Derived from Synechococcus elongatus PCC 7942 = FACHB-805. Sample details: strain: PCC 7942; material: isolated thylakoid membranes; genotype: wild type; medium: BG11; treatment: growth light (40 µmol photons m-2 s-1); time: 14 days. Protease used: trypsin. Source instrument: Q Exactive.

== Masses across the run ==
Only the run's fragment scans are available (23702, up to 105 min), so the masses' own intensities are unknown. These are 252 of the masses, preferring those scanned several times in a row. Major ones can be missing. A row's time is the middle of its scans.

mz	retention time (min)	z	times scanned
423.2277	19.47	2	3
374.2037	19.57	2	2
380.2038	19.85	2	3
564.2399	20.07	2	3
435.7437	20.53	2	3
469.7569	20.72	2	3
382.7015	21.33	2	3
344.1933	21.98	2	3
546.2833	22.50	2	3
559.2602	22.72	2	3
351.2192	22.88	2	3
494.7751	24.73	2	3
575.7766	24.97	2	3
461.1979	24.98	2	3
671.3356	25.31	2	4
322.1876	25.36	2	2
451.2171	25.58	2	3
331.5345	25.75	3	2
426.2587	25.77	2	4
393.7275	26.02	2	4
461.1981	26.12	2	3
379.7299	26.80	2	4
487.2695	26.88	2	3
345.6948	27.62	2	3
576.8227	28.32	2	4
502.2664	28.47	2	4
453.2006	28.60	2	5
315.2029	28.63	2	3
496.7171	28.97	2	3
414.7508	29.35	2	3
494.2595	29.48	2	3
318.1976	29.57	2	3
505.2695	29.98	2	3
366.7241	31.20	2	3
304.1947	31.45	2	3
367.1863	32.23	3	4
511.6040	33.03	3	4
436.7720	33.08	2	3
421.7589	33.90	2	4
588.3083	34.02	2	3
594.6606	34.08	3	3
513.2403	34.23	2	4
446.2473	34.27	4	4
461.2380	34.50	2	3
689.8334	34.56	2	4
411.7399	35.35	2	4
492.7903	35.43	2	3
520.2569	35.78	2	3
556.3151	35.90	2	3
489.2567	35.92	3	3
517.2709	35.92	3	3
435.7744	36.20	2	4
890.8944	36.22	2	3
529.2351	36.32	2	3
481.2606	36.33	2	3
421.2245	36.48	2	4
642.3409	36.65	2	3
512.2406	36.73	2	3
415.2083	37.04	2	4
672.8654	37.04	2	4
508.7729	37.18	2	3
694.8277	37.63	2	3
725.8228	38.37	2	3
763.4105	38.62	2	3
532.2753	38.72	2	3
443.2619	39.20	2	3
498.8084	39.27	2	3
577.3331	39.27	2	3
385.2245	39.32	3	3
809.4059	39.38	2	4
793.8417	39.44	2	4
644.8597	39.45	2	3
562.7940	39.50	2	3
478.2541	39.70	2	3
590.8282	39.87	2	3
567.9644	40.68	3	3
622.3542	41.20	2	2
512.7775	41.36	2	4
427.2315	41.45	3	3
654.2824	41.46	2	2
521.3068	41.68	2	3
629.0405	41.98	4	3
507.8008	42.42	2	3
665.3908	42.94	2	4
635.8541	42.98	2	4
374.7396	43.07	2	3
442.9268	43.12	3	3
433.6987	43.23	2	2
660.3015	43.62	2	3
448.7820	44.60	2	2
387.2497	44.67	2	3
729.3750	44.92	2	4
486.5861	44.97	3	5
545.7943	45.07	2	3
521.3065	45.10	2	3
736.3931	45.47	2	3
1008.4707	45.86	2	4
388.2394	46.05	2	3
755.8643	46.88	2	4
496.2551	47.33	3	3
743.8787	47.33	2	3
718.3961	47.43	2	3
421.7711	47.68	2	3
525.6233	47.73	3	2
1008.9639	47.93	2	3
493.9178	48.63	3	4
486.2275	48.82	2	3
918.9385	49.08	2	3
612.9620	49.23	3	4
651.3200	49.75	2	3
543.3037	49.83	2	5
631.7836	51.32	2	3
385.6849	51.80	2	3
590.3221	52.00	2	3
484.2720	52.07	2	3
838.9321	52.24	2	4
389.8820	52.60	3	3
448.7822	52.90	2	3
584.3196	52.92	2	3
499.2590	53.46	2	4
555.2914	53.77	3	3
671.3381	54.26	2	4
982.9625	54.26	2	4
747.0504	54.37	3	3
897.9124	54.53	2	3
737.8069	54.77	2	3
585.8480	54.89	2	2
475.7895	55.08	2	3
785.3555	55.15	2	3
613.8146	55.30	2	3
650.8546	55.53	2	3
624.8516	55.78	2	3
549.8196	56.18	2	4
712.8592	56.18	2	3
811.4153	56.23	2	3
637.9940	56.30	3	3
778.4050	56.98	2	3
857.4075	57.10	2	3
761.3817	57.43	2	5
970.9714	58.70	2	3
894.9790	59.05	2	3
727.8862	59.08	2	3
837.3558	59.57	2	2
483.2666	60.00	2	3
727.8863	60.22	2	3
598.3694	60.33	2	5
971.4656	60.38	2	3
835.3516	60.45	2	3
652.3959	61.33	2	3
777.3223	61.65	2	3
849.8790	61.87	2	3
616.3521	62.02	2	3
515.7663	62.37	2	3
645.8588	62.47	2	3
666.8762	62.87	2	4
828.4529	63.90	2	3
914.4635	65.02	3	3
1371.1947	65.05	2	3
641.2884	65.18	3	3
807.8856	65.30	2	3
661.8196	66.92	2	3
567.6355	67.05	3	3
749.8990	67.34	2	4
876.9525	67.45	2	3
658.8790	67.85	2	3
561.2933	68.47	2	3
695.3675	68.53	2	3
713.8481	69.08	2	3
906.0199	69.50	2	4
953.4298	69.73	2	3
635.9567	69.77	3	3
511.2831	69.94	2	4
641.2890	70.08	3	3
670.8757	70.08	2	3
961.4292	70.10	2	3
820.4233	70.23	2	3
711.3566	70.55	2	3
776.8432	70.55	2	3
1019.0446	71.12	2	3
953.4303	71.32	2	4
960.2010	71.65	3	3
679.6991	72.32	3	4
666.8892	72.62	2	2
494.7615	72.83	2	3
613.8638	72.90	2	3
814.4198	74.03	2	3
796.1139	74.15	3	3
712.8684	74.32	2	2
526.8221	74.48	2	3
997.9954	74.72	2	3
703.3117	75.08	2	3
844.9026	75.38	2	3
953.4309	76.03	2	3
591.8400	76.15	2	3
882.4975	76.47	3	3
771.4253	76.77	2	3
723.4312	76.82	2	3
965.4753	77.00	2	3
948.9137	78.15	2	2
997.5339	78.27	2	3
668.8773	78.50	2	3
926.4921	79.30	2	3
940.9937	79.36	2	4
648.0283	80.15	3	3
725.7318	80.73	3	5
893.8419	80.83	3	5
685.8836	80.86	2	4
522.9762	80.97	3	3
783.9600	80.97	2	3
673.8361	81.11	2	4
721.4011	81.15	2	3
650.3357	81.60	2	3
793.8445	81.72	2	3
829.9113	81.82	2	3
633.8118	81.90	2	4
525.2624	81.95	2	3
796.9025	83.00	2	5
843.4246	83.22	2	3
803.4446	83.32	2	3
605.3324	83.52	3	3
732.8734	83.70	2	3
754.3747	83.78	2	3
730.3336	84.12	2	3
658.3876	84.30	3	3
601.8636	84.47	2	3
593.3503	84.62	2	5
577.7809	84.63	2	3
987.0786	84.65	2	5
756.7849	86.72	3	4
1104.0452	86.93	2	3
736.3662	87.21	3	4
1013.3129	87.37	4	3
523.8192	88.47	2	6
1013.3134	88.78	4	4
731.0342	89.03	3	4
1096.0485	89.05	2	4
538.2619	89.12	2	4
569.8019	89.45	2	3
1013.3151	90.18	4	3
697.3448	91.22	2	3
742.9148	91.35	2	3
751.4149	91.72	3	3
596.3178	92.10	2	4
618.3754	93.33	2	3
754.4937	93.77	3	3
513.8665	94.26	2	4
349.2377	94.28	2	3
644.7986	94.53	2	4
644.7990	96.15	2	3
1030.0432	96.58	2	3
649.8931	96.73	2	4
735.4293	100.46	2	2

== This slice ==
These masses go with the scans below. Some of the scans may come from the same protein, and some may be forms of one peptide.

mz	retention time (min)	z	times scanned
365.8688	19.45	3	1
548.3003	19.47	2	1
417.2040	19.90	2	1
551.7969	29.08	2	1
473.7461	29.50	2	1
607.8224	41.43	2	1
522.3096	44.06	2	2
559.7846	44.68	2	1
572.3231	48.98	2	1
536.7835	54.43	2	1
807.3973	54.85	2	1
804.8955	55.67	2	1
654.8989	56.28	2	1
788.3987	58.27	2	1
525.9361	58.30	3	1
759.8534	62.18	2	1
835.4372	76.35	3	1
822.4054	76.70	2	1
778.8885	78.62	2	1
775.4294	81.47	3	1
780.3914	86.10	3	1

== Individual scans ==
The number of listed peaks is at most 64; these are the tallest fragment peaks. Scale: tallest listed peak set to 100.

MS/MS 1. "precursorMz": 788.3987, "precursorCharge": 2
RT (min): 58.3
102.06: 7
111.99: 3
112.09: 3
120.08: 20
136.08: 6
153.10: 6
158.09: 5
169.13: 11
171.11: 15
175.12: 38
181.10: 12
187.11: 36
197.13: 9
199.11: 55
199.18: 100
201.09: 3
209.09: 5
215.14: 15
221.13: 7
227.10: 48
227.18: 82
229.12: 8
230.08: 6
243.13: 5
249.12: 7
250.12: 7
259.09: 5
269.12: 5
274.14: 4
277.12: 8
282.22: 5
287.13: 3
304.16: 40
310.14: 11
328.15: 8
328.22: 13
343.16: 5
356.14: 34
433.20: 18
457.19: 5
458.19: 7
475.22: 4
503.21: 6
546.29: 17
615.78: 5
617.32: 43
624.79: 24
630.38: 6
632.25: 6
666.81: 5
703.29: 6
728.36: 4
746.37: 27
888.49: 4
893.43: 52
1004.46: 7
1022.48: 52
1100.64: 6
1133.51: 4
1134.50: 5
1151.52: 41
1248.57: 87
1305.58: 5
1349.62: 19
Suggested sequence: LLTPEEFEAIEER
Confidence: secure
Fragment ions: a2 = 199.18 | y10 = 1248.57 | b2 = 227.18 | internal TP = 199.11 | y7 = 893.43 | y8 = 1022.48 | internal PE = 227.10 | y5 = 617.32 | y9 = 1151.52 | y2 = 304.16 | y1 = 175.12 | internal PEE = 356.14 | y6 = 746.37 | y10^2+ = 624.79 | F immonium = 120.08 | y11 = 1349.62 | y3 = 433.20 | y4 = 546.29 | internal TP-CO = 171.11 | internal LT = 215.14 | b3 = 328.22 | internal TP-H2O = 181.10 | internal TPE-H2O = 310.14 | internal LT-H2O = 197.13 | internal EF = 277.12 | internal TPE = 328.15 | E immonium = 102.06 | internal EF-CO = 249.12 | y8-H2O = 1004.46 | internal PEEFEA = 703.29 | internal PEEF = 503.21 | internal PEEFE = 632.25 | internal PE-H2O = 209.09 | y10-H2O^2+ = 615.78 | internal TPEE = 457.19 | internal IE = 243.13 | internal EE = 259.09 | y9-NH3 = 1134.50 | y1-NH3 = 158.09 | y6-H2O = 728.36 | y9-H2O = 1133.51 | R-NH3 immonium = 112.09 | y2-NH3 = 287.13 | internal EA = 201.09

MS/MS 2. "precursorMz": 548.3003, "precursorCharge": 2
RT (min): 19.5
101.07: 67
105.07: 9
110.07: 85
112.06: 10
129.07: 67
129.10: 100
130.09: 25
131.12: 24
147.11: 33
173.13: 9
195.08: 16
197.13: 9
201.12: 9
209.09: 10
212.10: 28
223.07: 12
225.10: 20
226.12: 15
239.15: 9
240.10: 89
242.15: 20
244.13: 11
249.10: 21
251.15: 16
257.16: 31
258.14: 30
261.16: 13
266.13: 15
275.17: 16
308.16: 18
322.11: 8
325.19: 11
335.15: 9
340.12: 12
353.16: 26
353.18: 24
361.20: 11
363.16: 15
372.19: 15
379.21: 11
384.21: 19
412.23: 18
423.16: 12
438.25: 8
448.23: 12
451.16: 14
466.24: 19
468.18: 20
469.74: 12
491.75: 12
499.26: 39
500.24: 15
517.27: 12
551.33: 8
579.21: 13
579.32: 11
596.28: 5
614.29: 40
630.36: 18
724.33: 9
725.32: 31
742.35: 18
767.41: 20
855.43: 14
Suggested sequence: LSQHLQQNK
Confidence: secure
Fragment ions: y1-H2O = 129.10 | H immonium = 110.07 | Q immonium = 101.07 | y4-H2O = 499.26 | y1 = 147.11 | internal SQH = 353.16 | y1-NH3 = 130.09 | y6 = 767.41 | b4 = 466.24 | y6^2+ = 384.21 | y5 = 630.36 | y4-NH3 = 500.24 | y3-NH3 = 372.19 | y2 = 261.16 | y4 = 517.27 | y8^2+ = 491.75 | b5 = 579.32 | internal QHL = 379.21 | y2-NH3 = 244.13 | a2 = 173.13 | internal SQH-H2O = 335.15 | b2 = 201.12 | a4 = 438.25 | a5 = 551.33

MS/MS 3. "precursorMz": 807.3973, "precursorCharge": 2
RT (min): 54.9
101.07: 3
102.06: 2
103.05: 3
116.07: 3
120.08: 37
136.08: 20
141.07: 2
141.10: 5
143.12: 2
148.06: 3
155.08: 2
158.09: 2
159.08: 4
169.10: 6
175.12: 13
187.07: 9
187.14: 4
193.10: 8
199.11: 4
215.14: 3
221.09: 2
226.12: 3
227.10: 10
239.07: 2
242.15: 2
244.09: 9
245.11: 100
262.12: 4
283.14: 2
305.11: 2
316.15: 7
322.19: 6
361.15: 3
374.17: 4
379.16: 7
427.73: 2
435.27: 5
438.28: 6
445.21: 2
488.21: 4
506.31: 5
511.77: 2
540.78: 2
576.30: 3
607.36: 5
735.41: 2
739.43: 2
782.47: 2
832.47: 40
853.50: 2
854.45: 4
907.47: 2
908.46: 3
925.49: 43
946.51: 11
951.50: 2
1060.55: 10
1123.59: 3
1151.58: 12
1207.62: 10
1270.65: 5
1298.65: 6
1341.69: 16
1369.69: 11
Suggested sequence: APLRPGFADPEFAPE
Confidence: probable
Fragment ions: y2 = 245.11 | b9 = 925.49 | F immonium = 120.08 | a13 = 1341.69 | b11 = 1151.58 | b13 = 1369.69 | y2-H2O = 227.10 | internal AD = 187.07 | y3 = 316.15 | b4 = 438.28 | b2 = 169.10 | b12 = 1298.65 | a12 = 1270.65 | a2 = 141.10 | internal PGFAD = 488.21 | internal AD-CO = 159.08 | internal PEF = 374.17 | y1 = 148.06 | a11 = 1123.59 | b11^2+ = 576.30 | b9-NH3 = 908.46 | internal PG = 155.08 | E immonium = 102.06 | b9-H2O = 907.47 | y4-H2O = 445.21 | b7 = 739.43 | b10^2+ = 511.77

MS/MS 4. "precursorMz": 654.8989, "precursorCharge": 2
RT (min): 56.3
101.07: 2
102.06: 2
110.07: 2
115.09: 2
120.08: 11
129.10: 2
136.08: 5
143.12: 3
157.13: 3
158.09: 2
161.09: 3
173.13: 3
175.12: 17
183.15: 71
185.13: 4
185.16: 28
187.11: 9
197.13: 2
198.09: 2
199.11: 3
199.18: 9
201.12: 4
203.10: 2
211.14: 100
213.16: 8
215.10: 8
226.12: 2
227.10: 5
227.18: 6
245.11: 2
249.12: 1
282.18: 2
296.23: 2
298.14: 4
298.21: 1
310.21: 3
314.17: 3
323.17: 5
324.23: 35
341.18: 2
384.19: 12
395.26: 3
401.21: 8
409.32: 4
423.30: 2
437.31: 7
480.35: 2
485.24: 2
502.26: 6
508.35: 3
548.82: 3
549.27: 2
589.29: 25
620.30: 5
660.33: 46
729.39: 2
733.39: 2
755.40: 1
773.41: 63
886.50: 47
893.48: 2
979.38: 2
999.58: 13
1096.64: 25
Suggested sequence: LVPLILASTPER
Confidence: secure
Fragment ions: internal PL = 211.14 | internal PL-CO = 183.15 | y7 = 773.41 | y8 = 886.50 | y6 = 660.33 | internal PLI = 324.23 | a2 = 185.16 | y5 = 589.29 | y10 = 1096.64 | y1 = 175.12 | y9 = 999.58 | y3-NH3 = 384.19 | internal LI-CO = 199.18 | y3 = 401.21 | b2 = 213.16 | internal PLIL = 437.31 | y4 = 502.26 | internal LI = 227.18 | internal PE = 227.10 | internal LA = 185.13 | y10^2+ = 548.82 | internal TP = 199.11 | internal LA-CO = 157.13 | b3 = 310.21 | internal PLILA = 508.35 | y1-NH3 = 158.09 | b4 = 423.30 | E immonium = 102.06 | internal VP = 197.13 | y4-NH3 = 485.24 | y7-H2O = 755.40 | internal ILA = 298.21

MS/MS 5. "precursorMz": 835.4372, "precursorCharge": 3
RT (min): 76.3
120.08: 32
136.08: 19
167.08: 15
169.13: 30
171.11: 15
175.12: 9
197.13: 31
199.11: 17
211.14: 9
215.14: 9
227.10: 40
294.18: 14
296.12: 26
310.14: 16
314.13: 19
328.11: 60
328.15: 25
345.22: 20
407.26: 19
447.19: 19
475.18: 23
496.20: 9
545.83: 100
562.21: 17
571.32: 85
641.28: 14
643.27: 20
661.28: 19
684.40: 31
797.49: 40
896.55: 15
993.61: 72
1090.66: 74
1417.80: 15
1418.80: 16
Suggested sequence: PDDFSVLPSEPETPPVLLPELGR
Confidence: secure
Fragment ions: y10^2+ = 545.83 | y5 = 571.32 | y10 = 1090.66 | y9 = 993.61 | b3 = 328.11 | y7 = 797.49 | internal EP = 227.10 | F immonium = 120.08 | y6 = 684.40 | internal PV = 197.13 | internal PV-CO = 169.13 | internal PSE-H2O = 296.12 | internal PET = 328.15 | b4 = 475.18 | b6-H2O = 643.27 | y3 = 345.22 | b6 = 661.28 | a4 = 447.19 | internal PSE = 314.13 | internal PPVL = 407.26 | internal TP = 199.11 | b5 = 562.21 | y13 13C = 1418.80 | internal PET-H2O = 310.14 | internal LG = 171.11 | y8 = 896.55 | y13 = 1417.80 | internal PSEPET = 641.28 | internal PPV = 294.18 | internal LP = 211.14 | y1 = 175.12

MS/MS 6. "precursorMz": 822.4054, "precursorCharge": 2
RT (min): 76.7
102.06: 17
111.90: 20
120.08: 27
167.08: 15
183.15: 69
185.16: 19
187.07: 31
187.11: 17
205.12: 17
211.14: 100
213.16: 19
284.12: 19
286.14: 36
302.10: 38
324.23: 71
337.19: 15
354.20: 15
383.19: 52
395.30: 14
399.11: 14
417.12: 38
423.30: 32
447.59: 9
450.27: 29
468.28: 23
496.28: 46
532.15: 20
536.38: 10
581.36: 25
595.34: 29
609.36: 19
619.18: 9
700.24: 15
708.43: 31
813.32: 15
Suggested sequence: GDLPLIVIDDGEDSVS
Confidence: probable
Fragment ions: internal LPL = 324.23 | b4 = 383.19 | b5 = 496.28 | internal DDGE = 417.12 | internal DGE = 302.10 | b3 = 286.14 | internal PLIV = 423.30 | b7 = 708.43 | a6 = 581.36 | a5 = 468.28 | b6 = 609.36 | y2-H2O = 187.11 | y2 = 205.12 | E immonium = 102.06 | internal PLIVI = 536.38

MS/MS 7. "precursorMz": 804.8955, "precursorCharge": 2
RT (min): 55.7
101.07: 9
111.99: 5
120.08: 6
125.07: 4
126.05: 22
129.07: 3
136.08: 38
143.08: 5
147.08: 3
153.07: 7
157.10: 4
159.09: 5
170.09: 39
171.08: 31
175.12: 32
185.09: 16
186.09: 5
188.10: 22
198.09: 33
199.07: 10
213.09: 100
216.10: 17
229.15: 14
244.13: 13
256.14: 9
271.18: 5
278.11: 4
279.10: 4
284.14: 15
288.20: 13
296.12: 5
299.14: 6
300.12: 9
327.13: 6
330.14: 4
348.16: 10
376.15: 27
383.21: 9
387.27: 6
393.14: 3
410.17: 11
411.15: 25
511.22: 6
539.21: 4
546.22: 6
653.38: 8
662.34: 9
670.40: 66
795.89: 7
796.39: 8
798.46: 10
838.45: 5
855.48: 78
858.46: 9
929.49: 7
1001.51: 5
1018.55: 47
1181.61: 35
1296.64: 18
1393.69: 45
Suggested sequence: QSPDYYGQPWVLR
Confidence: secure
Fragment ions: internal PD = 213.09 | y7 = 855.48 | y5 = 670.40 | y8 = 1018.55 | y11 = 1393.69 | Y immonium = 136.08 | y9 = 1181.61 | b2-H2O = 198.09 | y1 = 175.12 | internal PDY = 376.15 | b4-NH3 = 411.15 | a2 = 188.10 | y10 = 1296.64 | b2 = 216.10 | internal SP = 185.09 | internal PW = 284.14 | y2 = 288.20 | b4-H2O = 410.17 | b2-NH3 = 199.07 | y6 = 798.46 | a1 = 101.07 | internal PW-CO = 256.14 | internal SPD = 300.12 | internal PWV = 383.21 | y5-NH3 = 653.38 | precursor-NH3^2+ = 796.39 | precursor-H2O^2+ = 795.89 | internal YY-CO = 299.14 | y3 = 387.27 | internal YY = 327.13 | y8-NH3 = 1001.51 | b3-NH3 = 296.12 | y7-NH3 = 838.45 | internal GQ = 186.09 | y2-NH3 = 271.18 | W immonium = 159.09 | internal SP-CO = 157.10 | internal PDYY = 539.21 | internal DY = 279.10

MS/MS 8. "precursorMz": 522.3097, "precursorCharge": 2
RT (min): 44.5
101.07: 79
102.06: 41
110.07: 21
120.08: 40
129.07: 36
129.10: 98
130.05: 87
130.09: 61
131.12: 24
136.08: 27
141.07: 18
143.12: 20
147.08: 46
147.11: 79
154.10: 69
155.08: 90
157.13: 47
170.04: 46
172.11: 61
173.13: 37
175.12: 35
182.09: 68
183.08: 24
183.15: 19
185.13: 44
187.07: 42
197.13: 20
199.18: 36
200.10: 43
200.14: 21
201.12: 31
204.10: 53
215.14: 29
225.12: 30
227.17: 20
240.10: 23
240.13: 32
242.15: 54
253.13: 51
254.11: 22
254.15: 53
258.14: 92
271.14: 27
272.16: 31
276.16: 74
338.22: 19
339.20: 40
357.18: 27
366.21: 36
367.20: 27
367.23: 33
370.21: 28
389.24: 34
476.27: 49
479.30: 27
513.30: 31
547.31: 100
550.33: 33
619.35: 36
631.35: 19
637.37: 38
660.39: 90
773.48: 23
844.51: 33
Suggested sequence: QAALLASIEK
Confidence: secure
Fragment ions: y5 = 547.31 | y1-H2O = 129.10 | y2-H2O = 258.14 | y6 = 660.39 | y1 = 147.11 | a1 = 101.07 | y2 = 276.16 | b2-H2O = 182.09 | y1-NH3 = 130.09 | a2 = 172.11 | internal LAS-H2O = 254.15 | b3-H2O = 253.13 | y4 = 476.27 | internal AL-CO = 157.13 | internal AL = 185.13 | b2 = 200.10 | E immonium = 102.06 | b7-H2O = 637.37 | internal SI-CO = 173.13 | b4-H2O = 366.21 | internal LL-CO = 199.18 | y3 = 389.24 | b6-H2O = 550.33 | y8 = 844.51 | internal LAS = 272.16 | internal SI = 201.12 | precursor-H2O^2+ = 513.30 | b5-H2O = 479.30 | b4-NH3 = 367.20 | b3 = 271.14 | b2-NH3 = 183.08 | y7 = 773.48 | b3-NH3 = 254.11 | internal LL = 227.17

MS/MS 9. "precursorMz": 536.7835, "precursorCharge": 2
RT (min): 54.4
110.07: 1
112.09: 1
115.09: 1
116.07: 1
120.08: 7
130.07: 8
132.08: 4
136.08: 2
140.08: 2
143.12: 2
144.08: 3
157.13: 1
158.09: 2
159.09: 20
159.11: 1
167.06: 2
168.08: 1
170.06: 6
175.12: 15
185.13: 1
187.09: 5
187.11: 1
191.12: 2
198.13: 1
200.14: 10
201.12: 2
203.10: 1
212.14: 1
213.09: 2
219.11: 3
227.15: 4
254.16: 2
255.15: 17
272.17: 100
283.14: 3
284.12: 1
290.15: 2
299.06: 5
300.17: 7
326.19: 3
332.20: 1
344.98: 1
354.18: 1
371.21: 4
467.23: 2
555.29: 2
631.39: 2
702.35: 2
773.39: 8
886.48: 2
Suggested sequence: WLAFAPDPR
Confidence: secure
Fragment ions: y2 = 272.17 | W immonium = 159.09 | y2-NH3 = 255.15 | y1 = 175.12 | y7 = 773.39 | b2 = 300.17 | F immonium = 120.08 | b3 = 371.21 | internal AF = 219.11 | y2-H2O = 254.16 | y6 = 702.35 | internal AF-CO = 191.12 | internal PD = 213.09 | y4-NH3 = 467.23 | y8 = 886.48 | y1-NH3 = 158.09 | y5 = 555.29 | internal AFA = 290.15 | internal LAF = 332.20 | internal LA = 185.13 | internal APD = 284.12 | internal LA-CO = 157.13 | R-NH3 immonium = 112.09

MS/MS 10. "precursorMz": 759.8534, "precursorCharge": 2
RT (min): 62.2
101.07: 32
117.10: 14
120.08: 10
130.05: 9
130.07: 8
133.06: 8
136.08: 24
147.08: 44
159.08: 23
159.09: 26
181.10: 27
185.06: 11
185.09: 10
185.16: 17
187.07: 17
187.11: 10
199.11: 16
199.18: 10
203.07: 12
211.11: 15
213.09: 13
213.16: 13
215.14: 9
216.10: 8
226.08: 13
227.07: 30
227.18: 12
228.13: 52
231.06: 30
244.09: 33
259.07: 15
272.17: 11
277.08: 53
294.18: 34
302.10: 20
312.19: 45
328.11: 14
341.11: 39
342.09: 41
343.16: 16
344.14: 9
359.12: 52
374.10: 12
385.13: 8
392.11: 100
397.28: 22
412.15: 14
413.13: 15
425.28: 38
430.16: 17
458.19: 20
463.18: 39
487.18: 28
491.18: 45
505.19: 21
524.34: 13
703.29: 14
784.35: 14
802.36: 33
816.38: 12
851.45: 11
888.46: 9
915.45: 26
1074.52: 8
Suggested sequence: M(+15.99)EDVPTLLVQDDAG
Confidence: secure
Fragment ions: b3 = 392.11 | b2 = 277.08 | y4-H2O = 359.12 | b4 = 491.18 | internal PTL = 312.19 | y2 = 147.08 | a4 = 463.18 | internal PTLL = 425.28 | internal PTL-H2O = 294.18 | y3-H2O = 244.09 | b7 = 802.36 | Q immonium = 101.07 | y5-H2O = 487.18 | b8 = 915.45 | y5 = 505.19 | internal DDA = 302.10 | internal VQDD = 458.19 | internal QDDA = 430.16 | internal VQD = 343.16 | b2-H2O = 259.07 | b7-H2O = 784.35 | b3-CH4SO = 328.11 | internal PTLLV = 524.34 | b2-CH4SO = 213.09 | b3-H2O = 374.10 | b8-CH4SO = 851.45 | internal EDV = 344.14

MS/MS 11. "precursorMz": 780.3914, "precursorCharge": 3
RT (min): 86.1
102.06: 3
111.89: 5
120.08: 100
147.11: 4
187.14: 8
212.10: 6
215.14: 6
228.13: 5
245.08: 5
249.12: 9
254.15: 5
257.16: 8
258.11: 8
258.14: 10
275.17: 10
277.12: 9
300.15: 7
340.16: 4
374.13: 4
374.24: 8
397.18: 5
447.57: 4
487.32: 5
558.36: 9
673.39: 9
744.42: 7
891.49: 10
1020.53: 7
Suggested sequence: EDFGPNQGITLFEFADALVQK
Confidence: secure
Fragment ions: F immonium = 120.08 | y2 = 275.17 | y2-NH3 = 258.14 | y8 = 891.49 | internal FE = 277.12 | y5 = 558.36 | y6 = 673.39 | internal FE-CO = 249.12 | y2-H2O = 257.16 | y3 = 374.24 | internal ADA = 258.11 | internal IT-CO = 187.14 | y7 = 744.42 | internal DAL = 300.15 | y9 = 1020.53 | internal PN = 212.10 | internal IT = 215.14 | b2 = 245.08 | internal GPNQ = 397.18 | internal VQ = 228.13 | y4 = 487.32 | b3-H2O = 374.13 | y1 = 147.11 | internal PNQ = 340.16 | a1 = 102.06

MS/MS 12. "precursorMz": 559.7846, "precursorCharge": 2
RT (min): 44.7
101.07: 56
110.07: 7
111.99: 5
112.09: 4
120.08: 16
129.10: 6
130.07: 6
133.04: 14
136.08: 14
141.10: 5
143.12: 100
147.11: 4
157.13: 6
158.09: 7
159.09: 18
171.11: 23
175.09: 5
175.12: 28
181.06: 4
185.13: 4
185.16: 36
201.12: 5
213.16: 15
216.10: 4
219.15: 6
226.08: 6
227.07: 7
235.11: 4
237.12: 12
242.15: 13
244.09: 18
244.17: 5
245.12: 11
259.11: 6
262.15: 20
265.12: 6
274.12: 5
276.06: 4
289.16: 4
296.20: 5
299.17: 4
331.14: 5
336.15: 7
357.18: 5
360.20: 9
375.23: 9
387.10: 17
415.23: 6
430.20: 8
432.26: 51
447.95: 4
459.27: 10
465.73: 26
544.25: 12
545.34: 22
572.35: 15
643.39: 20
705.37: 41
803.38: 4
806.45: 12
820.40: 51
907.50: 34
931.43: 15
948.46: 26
Suggested sequence: GLQDC(+57.02)LGLSR
Confidence: secure
Fragment ions: a2 = 143.12 | Q immonium = 101.07 | y7 = 820.40 | y4 = 432.26 | y6 = 705.37 | y1 = 175.12 | y8-H2O^2+ = 465.73 | y8 = 948.46 | b2 = 171.11 | y5 = 545.34 | y2 = 262.15 | internal QD = 244.09 | y8-NH3 = 931.43 | C(cam) immonium = 133.04 | internal LQ = 242.15 | y2-NH3 = 245.12 | y3 = 375.23 | y1-NH3 = 158.09 | y4-NH3 = 415.23 | internal LQD = 357.18 | internal LS = 201.12 | internal C(+57.02)LG = 331.14 | internal C(+57.02)L = 274.12 | R-NH3 immonium = 112.09 | y7-NH3 = 803.38 | internal DC(+57.02) = 276.06 | internal QD-CO = 216.10 | b3 = 299.17

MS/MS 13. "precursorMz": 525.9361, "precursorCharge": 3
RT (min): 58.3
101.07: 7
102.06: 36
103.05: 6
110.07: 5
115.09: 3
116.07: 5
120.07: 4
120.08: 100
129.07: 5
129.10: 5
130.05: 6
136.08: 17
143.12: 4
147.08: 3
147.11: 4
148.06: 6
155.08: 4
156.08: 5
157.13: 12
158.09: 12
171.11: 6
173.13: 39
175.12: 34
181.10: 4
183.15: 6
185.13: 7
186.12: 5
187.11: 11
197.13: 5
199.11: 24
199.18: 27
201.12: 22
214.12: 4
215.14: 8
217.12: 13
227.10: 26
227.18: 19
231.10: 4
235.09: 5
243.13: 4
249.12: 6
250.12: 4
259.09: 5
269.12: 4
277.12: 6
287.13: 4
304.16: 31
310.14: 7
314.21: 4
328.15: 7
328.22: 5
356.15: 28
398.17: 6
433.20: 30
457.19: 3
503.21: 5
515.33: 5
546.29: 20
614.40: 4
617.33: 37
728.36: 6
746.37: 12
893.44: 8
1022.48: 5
Same neutral mass as scan 1, in a different charge state and at about the same time. Shared peaks include scan 1's y1, y2, y3, y4, y5, y6, y7 and y8.
Suggested sequence: LLTPEEFEAIEER
Confidence: secure
Fragment ions: F immonium = 120.08 | y5 = 617.33 | E immonium = 102.06 | y1 = 175.12 | y2 = 304.16 | y3 = 433.20 | internal PEE = 356.15 | a2 = 199.18 | internal PE = 227.10 | internal TP = 199.11 | y4 = 546.29 | b2 = 227.18 | y6 = 746.37 | internal AI-CO = 157.13 | y1-NH3 = 158.09 | y7 = 893.44 | internal LT = 215.14 | internal TPE-H2O = 310.14 | internal AI = 185.13 | internal TPE = 328.15 | internal EF = 277.12 | internal EF-CO = 249.12 | y6-H2O = 728.36 | internal TP-CO = 171.11 | internal EE = 259.09 | internal LT-H2O = 197.13 | internal PEEF = 503.21 | b3 = 328.22 | y8 = 1022.48 | internal TP-H2O = 181.10 | y2-NH3 = 287.13 | internal IE = 243.13 | internal EE-CO = 231.10 | internal TPEE = 457.19

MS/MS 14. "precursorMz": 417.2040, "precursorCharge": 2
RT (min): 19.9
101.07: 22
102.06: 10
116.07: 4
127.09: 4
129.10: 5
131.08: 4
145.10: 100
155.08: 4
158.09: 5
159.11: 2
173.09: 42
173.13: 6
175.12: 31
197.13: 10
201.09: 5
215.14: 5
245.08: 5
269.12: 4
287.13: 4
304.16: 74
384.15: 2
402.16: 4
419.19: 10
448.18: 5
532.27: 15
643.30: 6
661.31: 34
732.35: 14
Suggested sequence: TAELDER
Confidence: secure
Fragment ions: a2 = 145.10 | y2 = 304.16 | b2 = 173.09 | y5 = 661.31 | y1 = 175.12 | y4 = 532.27 | y6 = 732.35 | E immonium = 102.06 | y3 = 419.19 | y5-H2O = 643.30 | y1-NH3 = 158.09 | internal DE = 245.08 | internal AE = 201.09 | b2-H2O = 155.08 | y3-NH3 = 402.16 | y2-NH3 = 287.13

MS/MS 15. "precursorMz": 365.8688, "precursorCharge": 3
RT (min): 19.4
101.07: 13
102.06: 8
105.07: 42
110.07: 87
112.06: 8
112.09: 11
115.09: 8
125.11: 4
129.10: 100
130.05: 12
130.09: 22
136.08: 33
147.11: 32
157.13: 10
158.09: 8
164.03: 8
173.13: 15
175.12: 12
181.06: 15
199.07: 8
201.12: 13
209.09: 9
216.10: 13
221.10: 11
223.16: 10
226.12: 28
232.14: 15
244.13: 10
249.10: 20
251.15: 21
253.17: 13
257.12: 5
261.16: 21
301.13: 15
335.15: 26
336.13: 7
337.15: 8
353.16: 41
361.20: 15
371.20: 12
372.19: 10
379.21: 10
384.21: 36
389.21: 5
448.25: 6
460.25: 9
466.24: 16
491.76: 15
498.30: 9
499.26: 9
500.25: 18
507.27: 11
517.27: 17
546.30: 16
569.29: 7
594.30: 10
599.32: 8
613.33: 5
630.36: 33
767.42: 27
Same neutral mass as scan 2, at another charge and at about the same time. Recurring here: scan 2's b4, y1, y2, y4, y5, y6, y6^2+ and y8^2+.
Suggested sequence: LSQHLQQNK
Confidence: secure
Fragment ions: y1-H2O = 129.10 | H immonium = 110.07 | internal SQH = 353.16 | y6^2+ = 384.21 | y5 = 630.36 | y1 = 147.11 | y6 = 767.42 | internal SQH-H2O = 335.15 | y1-NH3 = 130.09 | y2 = 261.16 | y4-NH3 = 500.25 | y4 = 517.27 | b4 = 466.24 | a2 = 173.13 | y8^2+ = 491.76 | Q immonium = 101.07 | b2 = 201.12 | y3-H2O = 371.20 | internal QHLQ = 507.27 | internal QHL = 379.21 | y2-NH3 = 244.13 | y3-NH3 = 372.19 | y4-H2O = 499.26 | y5-NH3 = 613.33 | y3 = 389.21

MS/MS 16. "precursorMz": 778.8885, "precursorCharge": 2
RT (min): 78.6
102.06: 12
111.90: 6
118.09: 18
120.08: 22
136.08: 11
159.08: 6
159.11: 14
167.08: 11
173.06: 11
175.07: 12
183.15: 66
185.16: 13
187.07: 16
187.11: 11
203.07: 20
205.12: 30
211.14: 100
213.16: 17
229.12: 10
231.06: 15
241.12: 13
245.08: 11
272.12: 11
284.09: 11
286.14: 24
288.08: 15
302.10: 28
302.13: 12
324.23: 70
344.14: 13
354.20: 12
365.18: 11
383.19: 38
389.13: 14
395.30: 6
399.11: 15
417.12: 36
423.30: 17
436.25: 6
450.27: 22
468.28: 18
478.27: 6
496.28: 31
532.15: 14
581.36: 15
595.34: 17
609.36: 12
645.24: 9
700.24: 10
Against scan 6, the neutral mass is about 87.03 Da lighter. Recurring here: scan 6's b3, b4, b5 and b6. Moved by the same mass: scan 6's y2 to 118.09 (y1 here).
Suggested sequence: GDLPLIVIDDGEDSV
Confidence: secure
Fragment ions: internal LPL = 324.23 | b4 = 383.19 | internal DDGE = 417.12 | b5 = 496.28 | y2 = 205.12 | internal DGE = 302.10 | b3 = 286.14 | a5 = 468.28 | y1 = 118.09 | internal PLIV = 423.30 | internal DDG = 288.08 | a6 = 581.36 | internal GEDS = 389.13 | internal IDD = 344.14 | y3-H2O = 302.13 | b6 = 609.36 | E immonium = 102.06 | y2-H2O = 187.11 | b2 = 173.06 | internal DGE-H2O = 284.09 | b4-H2O = 365.18 | b5-H2O = 478.27

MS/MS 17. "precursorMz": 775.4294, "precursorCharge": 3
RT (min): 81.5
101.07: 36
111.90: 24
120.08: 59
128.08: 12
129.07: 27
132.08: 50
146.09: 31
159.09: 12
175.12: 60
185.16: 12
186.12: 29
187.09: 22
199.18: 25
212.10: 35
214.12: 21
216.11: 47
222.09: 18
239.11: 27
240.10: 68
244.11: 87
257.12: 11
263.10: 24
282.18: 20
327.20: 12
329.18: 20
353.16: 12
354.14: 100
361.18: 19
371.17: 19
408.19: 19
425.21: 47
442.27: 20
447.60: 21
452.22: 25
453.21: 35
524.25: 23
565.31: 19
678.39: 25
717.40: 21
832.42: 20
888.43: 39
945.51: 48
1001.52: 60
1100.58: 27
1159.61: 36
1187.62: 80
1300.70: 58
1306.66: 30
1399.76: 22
Suggested sequence: QQNVLIASAVISVLNHLYGER
Confidence: secure
Fragment ions: b3-NH3 = 354.14 | y10 = 1187.62 | b2-NH3 = 240.10 | y8 = 1001.52 | y1 = 175.12 | y11 = 1300.70 | y7 = 888.43 | a1 = 101.07 | b4-NH3 = 453.21 | internal NV-CO = 186.12 | y9 = 1100.58 | b2-H2O = 239.11 | b4-H2O = 452.22 | b6-H2O = 678.39 | y4 = 524.25 | y12 = 1399.76 | internal NV = 214.12 | internal ASAV = 329.18 | b3 = 371.17 | b5-H2O = 565.31 | y3 = 361.18 | internal NVL = 327.20 | b3-H2O = 353.16 | b2 = 257.12

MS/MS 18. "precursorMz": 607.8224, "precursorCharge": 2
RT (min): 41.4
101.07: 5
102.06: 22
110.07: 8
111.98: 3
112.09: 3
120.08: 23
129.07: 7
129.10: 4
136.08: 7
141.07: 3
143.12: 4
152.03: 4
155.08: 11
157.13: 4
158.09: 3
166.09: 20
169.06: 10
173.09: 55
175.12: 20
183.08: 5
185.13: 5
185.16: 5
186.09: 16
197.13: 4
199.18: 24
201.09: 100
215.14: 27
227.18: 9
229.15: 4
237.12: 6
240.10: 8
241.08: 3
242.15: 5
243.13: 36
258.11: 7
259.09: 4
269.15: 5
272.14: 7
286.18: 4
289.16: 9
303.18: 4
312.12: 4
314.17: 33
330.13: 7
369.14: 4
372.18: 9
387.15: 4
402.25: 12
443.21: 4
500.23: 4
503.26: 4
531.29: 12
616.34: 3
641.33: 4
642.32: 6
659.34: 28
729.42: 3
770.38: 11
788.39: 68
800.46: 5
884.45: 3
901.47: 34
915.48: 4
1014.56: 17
Suggested sequence: AELIEQELNR
Confidence: secure
Fragment ions: b2 = 201.09 | y6 = 788.39 | a2 = 173.09 | internal EL = 243.13 | y7 = 901.47 | b3 = 314.17 | y5 = 659.34 | internal EL-CO = 215.14 | internal LI-CO = 199.18 | E immonium = 102.06 | y1 = 175.12 | y8 = 1014.56 | y4 = 531.29 | y3 = 402.25 | y6-H2O = 770.38 | y2 = 289.16 | internal LI = 227.18 | internal EQ-H2O = 240.10 | internal EQ = 258.11 | y2-NH3 = 272.14 | y5-NH3 = 642.32 | b2-H2O = 183.08 | Q immonium = 101.07 | y5-H2O = 641.33 | internal EQE-H2O = 369.14 | internal EQE = 387.15 | a3 = 286.18 | internal IEQE = 500.23 | y7-NH3 = 884.45 | R-NH3 immonium = 112.09 | y1-NH3 = 158.09

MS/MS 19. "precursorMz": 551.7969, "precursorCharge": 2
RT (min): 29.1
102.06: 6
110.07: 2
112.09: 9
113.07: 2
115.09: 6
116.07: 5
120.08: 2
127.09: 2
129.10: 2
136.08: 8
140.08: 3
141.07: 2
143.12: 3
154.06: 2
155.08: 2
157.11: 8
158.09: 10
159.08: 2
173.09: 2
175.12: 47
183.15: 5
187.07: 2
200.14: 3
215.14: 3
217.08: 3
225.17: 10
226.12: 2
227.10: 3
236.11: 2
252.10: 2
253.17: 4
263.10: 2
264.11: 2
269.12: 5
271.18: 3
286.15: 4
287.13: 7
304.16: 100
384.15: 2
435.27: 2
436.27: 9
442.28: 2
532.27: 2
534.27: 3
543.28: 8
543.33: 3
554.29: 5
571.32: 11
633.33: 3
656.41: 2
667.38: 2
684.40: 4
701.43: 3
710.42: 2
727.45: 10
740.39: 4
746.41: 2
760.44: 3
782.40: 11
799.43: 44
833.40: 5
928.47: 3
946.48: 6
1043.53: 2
Against scan 14, this peptide measures about 269.19 Da heavier. Recurring here: scan 14's y1, y2 and y4. Shifted by that mass: that scan's b2 to 442.28 (b4 here).
Suggested sequence: RLTAELDER
Confidence: secure
Fragment ions: y2 = 304.16 | y1 = 175.12 | b7 = 799.43 | b7-NH3 = 782.40 | b5 = 571.32 | y1-NH3 = 158.09 | R-NH3 immonium = 112.09 | precursor-NH3^2+ = 543.28 | y1-H2O = 157.11 | y2-NH3 = 287.13 | E immonium = 102.06 | y8 = 946.48 | y7 = 833.40 | b5-NH3 = 554.29 | b2-NH3 = 253.17 | y2-H2O = 286.15 | b6 = 684.40 | internal LT = 215.14 | a5 = 543.33 | b8 = 928.47 | internal TA-H2O = 155.08 | b4 = 442.28 | internal TA = 173.09 | a6 = 656.41 | b6-NH3 = 667.38 | y4 = 532.27

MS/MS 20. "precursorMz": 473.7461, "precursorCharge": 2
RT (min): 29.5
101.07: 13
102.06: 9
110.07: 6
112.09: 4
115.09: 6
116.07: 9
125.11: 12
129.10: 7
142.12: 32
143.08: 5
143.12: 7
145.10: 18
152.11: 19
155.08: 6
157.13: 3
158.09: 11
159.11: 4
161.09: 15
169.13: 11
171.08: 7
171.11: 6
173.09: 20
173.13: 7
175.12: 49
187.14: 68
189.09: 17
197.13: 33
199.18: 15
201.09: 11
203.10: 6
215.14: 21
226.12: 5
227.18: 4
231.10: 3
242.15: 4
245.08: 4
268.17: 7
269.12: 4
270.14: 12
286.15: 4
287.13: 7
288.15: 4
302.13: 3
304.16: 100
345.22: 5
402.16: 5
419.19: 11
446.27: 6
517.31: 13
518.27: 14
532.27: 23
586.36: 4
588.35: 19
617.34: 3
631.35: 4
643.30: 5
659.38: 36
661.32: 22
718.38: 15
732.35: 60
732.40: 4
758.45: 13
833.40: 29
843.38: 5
Compared with scan 14, this peptide measures about 113.08 Da heavier. Recurring here: scan 14's y1, y2, y3, y4, y5 and y6.
Suggested sequence: LTAELDER
Confidence: secure
Fragment ions: y2 = 304.16 | a2 = 187.14 | y6 = 732.35 | y1 = 175.12 | b2-H2O = 197.13 | y7 = 833.40 | y4 = 532.27 | y5 = 661.32 | b2 = 215.14 | internal TA = 173.09 | internal TA-CO = 145.10 | y1-NH3 = 158.09 | y3 = 419.19 | internal AE = 201.09 | E immonium = 102.06 | b3-H2O = 268.17 | y2-NH3 = 287.13 | internal TA-H2O = 155.08 | y3-NH3 = 402.16 | y5-H2O = 643.30 | R-NH3 immonium = 112.09 | internal DE = 245.08 | y2-H2O = 286.15 | internal TAE = 302.13

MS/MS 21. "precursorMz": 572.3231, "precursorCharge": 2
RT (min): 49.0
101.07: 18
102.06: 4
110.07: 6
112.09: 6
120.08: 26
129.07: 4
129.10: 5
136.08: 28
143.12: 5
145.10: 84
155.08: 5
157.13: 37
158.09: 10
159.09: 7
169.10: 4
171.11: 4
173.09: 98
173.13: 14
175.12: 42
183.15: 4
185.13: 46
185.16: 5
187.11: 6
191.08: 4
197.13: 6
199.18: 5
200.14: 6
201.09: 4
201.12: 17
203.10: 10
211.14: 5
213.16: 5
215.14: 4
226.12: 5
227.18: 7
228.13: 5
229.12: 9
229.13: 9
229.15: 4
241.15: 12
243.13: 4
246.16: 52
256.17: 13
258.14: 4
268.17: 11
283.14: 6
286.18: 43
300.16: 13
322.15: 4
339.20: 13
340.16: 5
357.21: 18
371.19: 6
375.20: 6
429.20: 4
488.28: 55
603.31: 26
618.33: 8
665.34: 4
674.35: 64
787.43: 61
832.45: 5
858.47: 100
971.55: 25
Suggested sequence: TAIALADLEAR
Confidence: secure
Fragment ions: y8 = 858.47 | b2 = 173.09 | a2 = 145.10 | y6 = 674.35 | y7 = 787.43 | y4 = 488.28 | y2 = 246.16 | internal AI = 185.13 | b3 = 286.18 | y1 = 175.12 | internal AI-CO = 157.13 | y5 = 603.31 | y9 = 971.55 | b4 = 357.21 | internal DL-CO = 201.12 | internal AIA = 256.17 | internal LAD = 300.16 | b4-H2O = 339.20 | b3-H2O = 268.17 | y1-NH3 = 158.09 | internal DL = 229.12 | y2-NH3 = 229.13 | internal ALAD = 371.19 | R-NH3 immonium = 112.09 | y3 = 375.20 | b2-H2O = 155.08 | internal ADLE = 429.20 | internal LE = 243.13 | internal LE-CO = 215.14 | internal EA = 201.09 | E immonium = 102.06

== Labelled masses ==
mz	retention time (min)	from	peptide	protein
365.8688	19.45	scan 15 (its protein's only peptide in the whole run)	LSQHLQQNK	rpsO (rests on one peptide)
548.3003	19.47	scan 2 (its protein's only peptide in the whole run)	LSQHLQQNK	rpsO (rests on one peptide)
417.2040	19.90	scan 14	TAELDER	DUF3727 domain-containing protein (Q31KJ2)
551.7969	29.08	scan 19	RLTAELDER	DUF3727 domain-containing protein (Q31KJ2)
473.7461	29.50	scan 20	LTAELDER	DUF3727 domain-containing protein (Q31KJ2)
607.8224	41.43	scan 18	AELIEQELNR	DUF3086 domain-containing protein (Q31RA7)
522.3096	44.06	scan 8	QAALLASIEK	DUF3086 domain-containing protein (Q31RA7)
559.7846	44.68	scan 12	GLQDC(+57.02)LGLSR	DUF3086 domain-containing protein (Q31RA7)
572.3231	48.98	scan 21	TAIALADLEAR	DUF3086 domain-containing protein (Q31RA7)
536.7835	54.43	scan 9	WLAFAPDPR	DUF3086 domain-containing protein (Q31RA7)
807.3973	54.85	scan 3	APLRPGFADPEFAPE	DUF3086 domain-containing protein (Q31RA7)
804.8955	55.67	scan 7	QSPDYYGQPWVLR	DUF3086 domain-containing protein (Q31RA7)
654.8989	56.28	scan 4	LVPLILASTPER	DUF3086 domain-containing protein (Q31RA7)
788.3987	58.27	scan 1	LLTPEEFEAIEER	DUF3727 domain-containing protein (Q31KJ2)
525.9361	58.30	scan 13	LLTPEEFEAIEER	DUF3727 domain-containing protein (Q31KJ2)
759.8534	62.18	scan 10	M(+15.99)EDVPTLLVQDDAG	DUF3727 domain-containing protein (Q31KJ2)
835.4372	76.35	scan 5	PDDFSVLPSEPETPPVLLPELGR	DUF3086 domain-containing protein (Q31RA7)
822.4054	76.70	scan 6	GDLPLIVIDDGEDSVS	DUF3086 domain-containing protein (Q31RA7)
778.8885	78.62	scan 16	GDLPLIVIDDGEDSV	DUF3086 domain-containing protein (Q31RA7)
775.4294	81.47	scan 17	QQNVLIASAVISVLNHLYGER	DUF3086 domain-containing protein (Q31RA7)
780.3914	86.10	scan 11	EDFGPNQGITLFEFADALVQK	DUF3086 domain-containing protein (Q31RA7)

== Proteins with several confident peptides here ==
- Scans 1, 10, 13, 14, 19 and 20: 5 peptides of DUF3727 domain-containing protein (Synpcc7942_2397, Q31KJ2). These scans cover residues 1-14 and 153-173 of its 175 residues.
- Scans 3, 4, 5, 6, 7, 8, 9, 11, 12, 16, 17, 18 and 21: 13 peptides of DUF3086 domain-containing protein (Synpcc7942_0380, Q31RA7). These scans cover residues 3-25, 68-88, 161-185, 188-200, 231-263, 270-300, 308-323 and 332-340 of its 347 residues.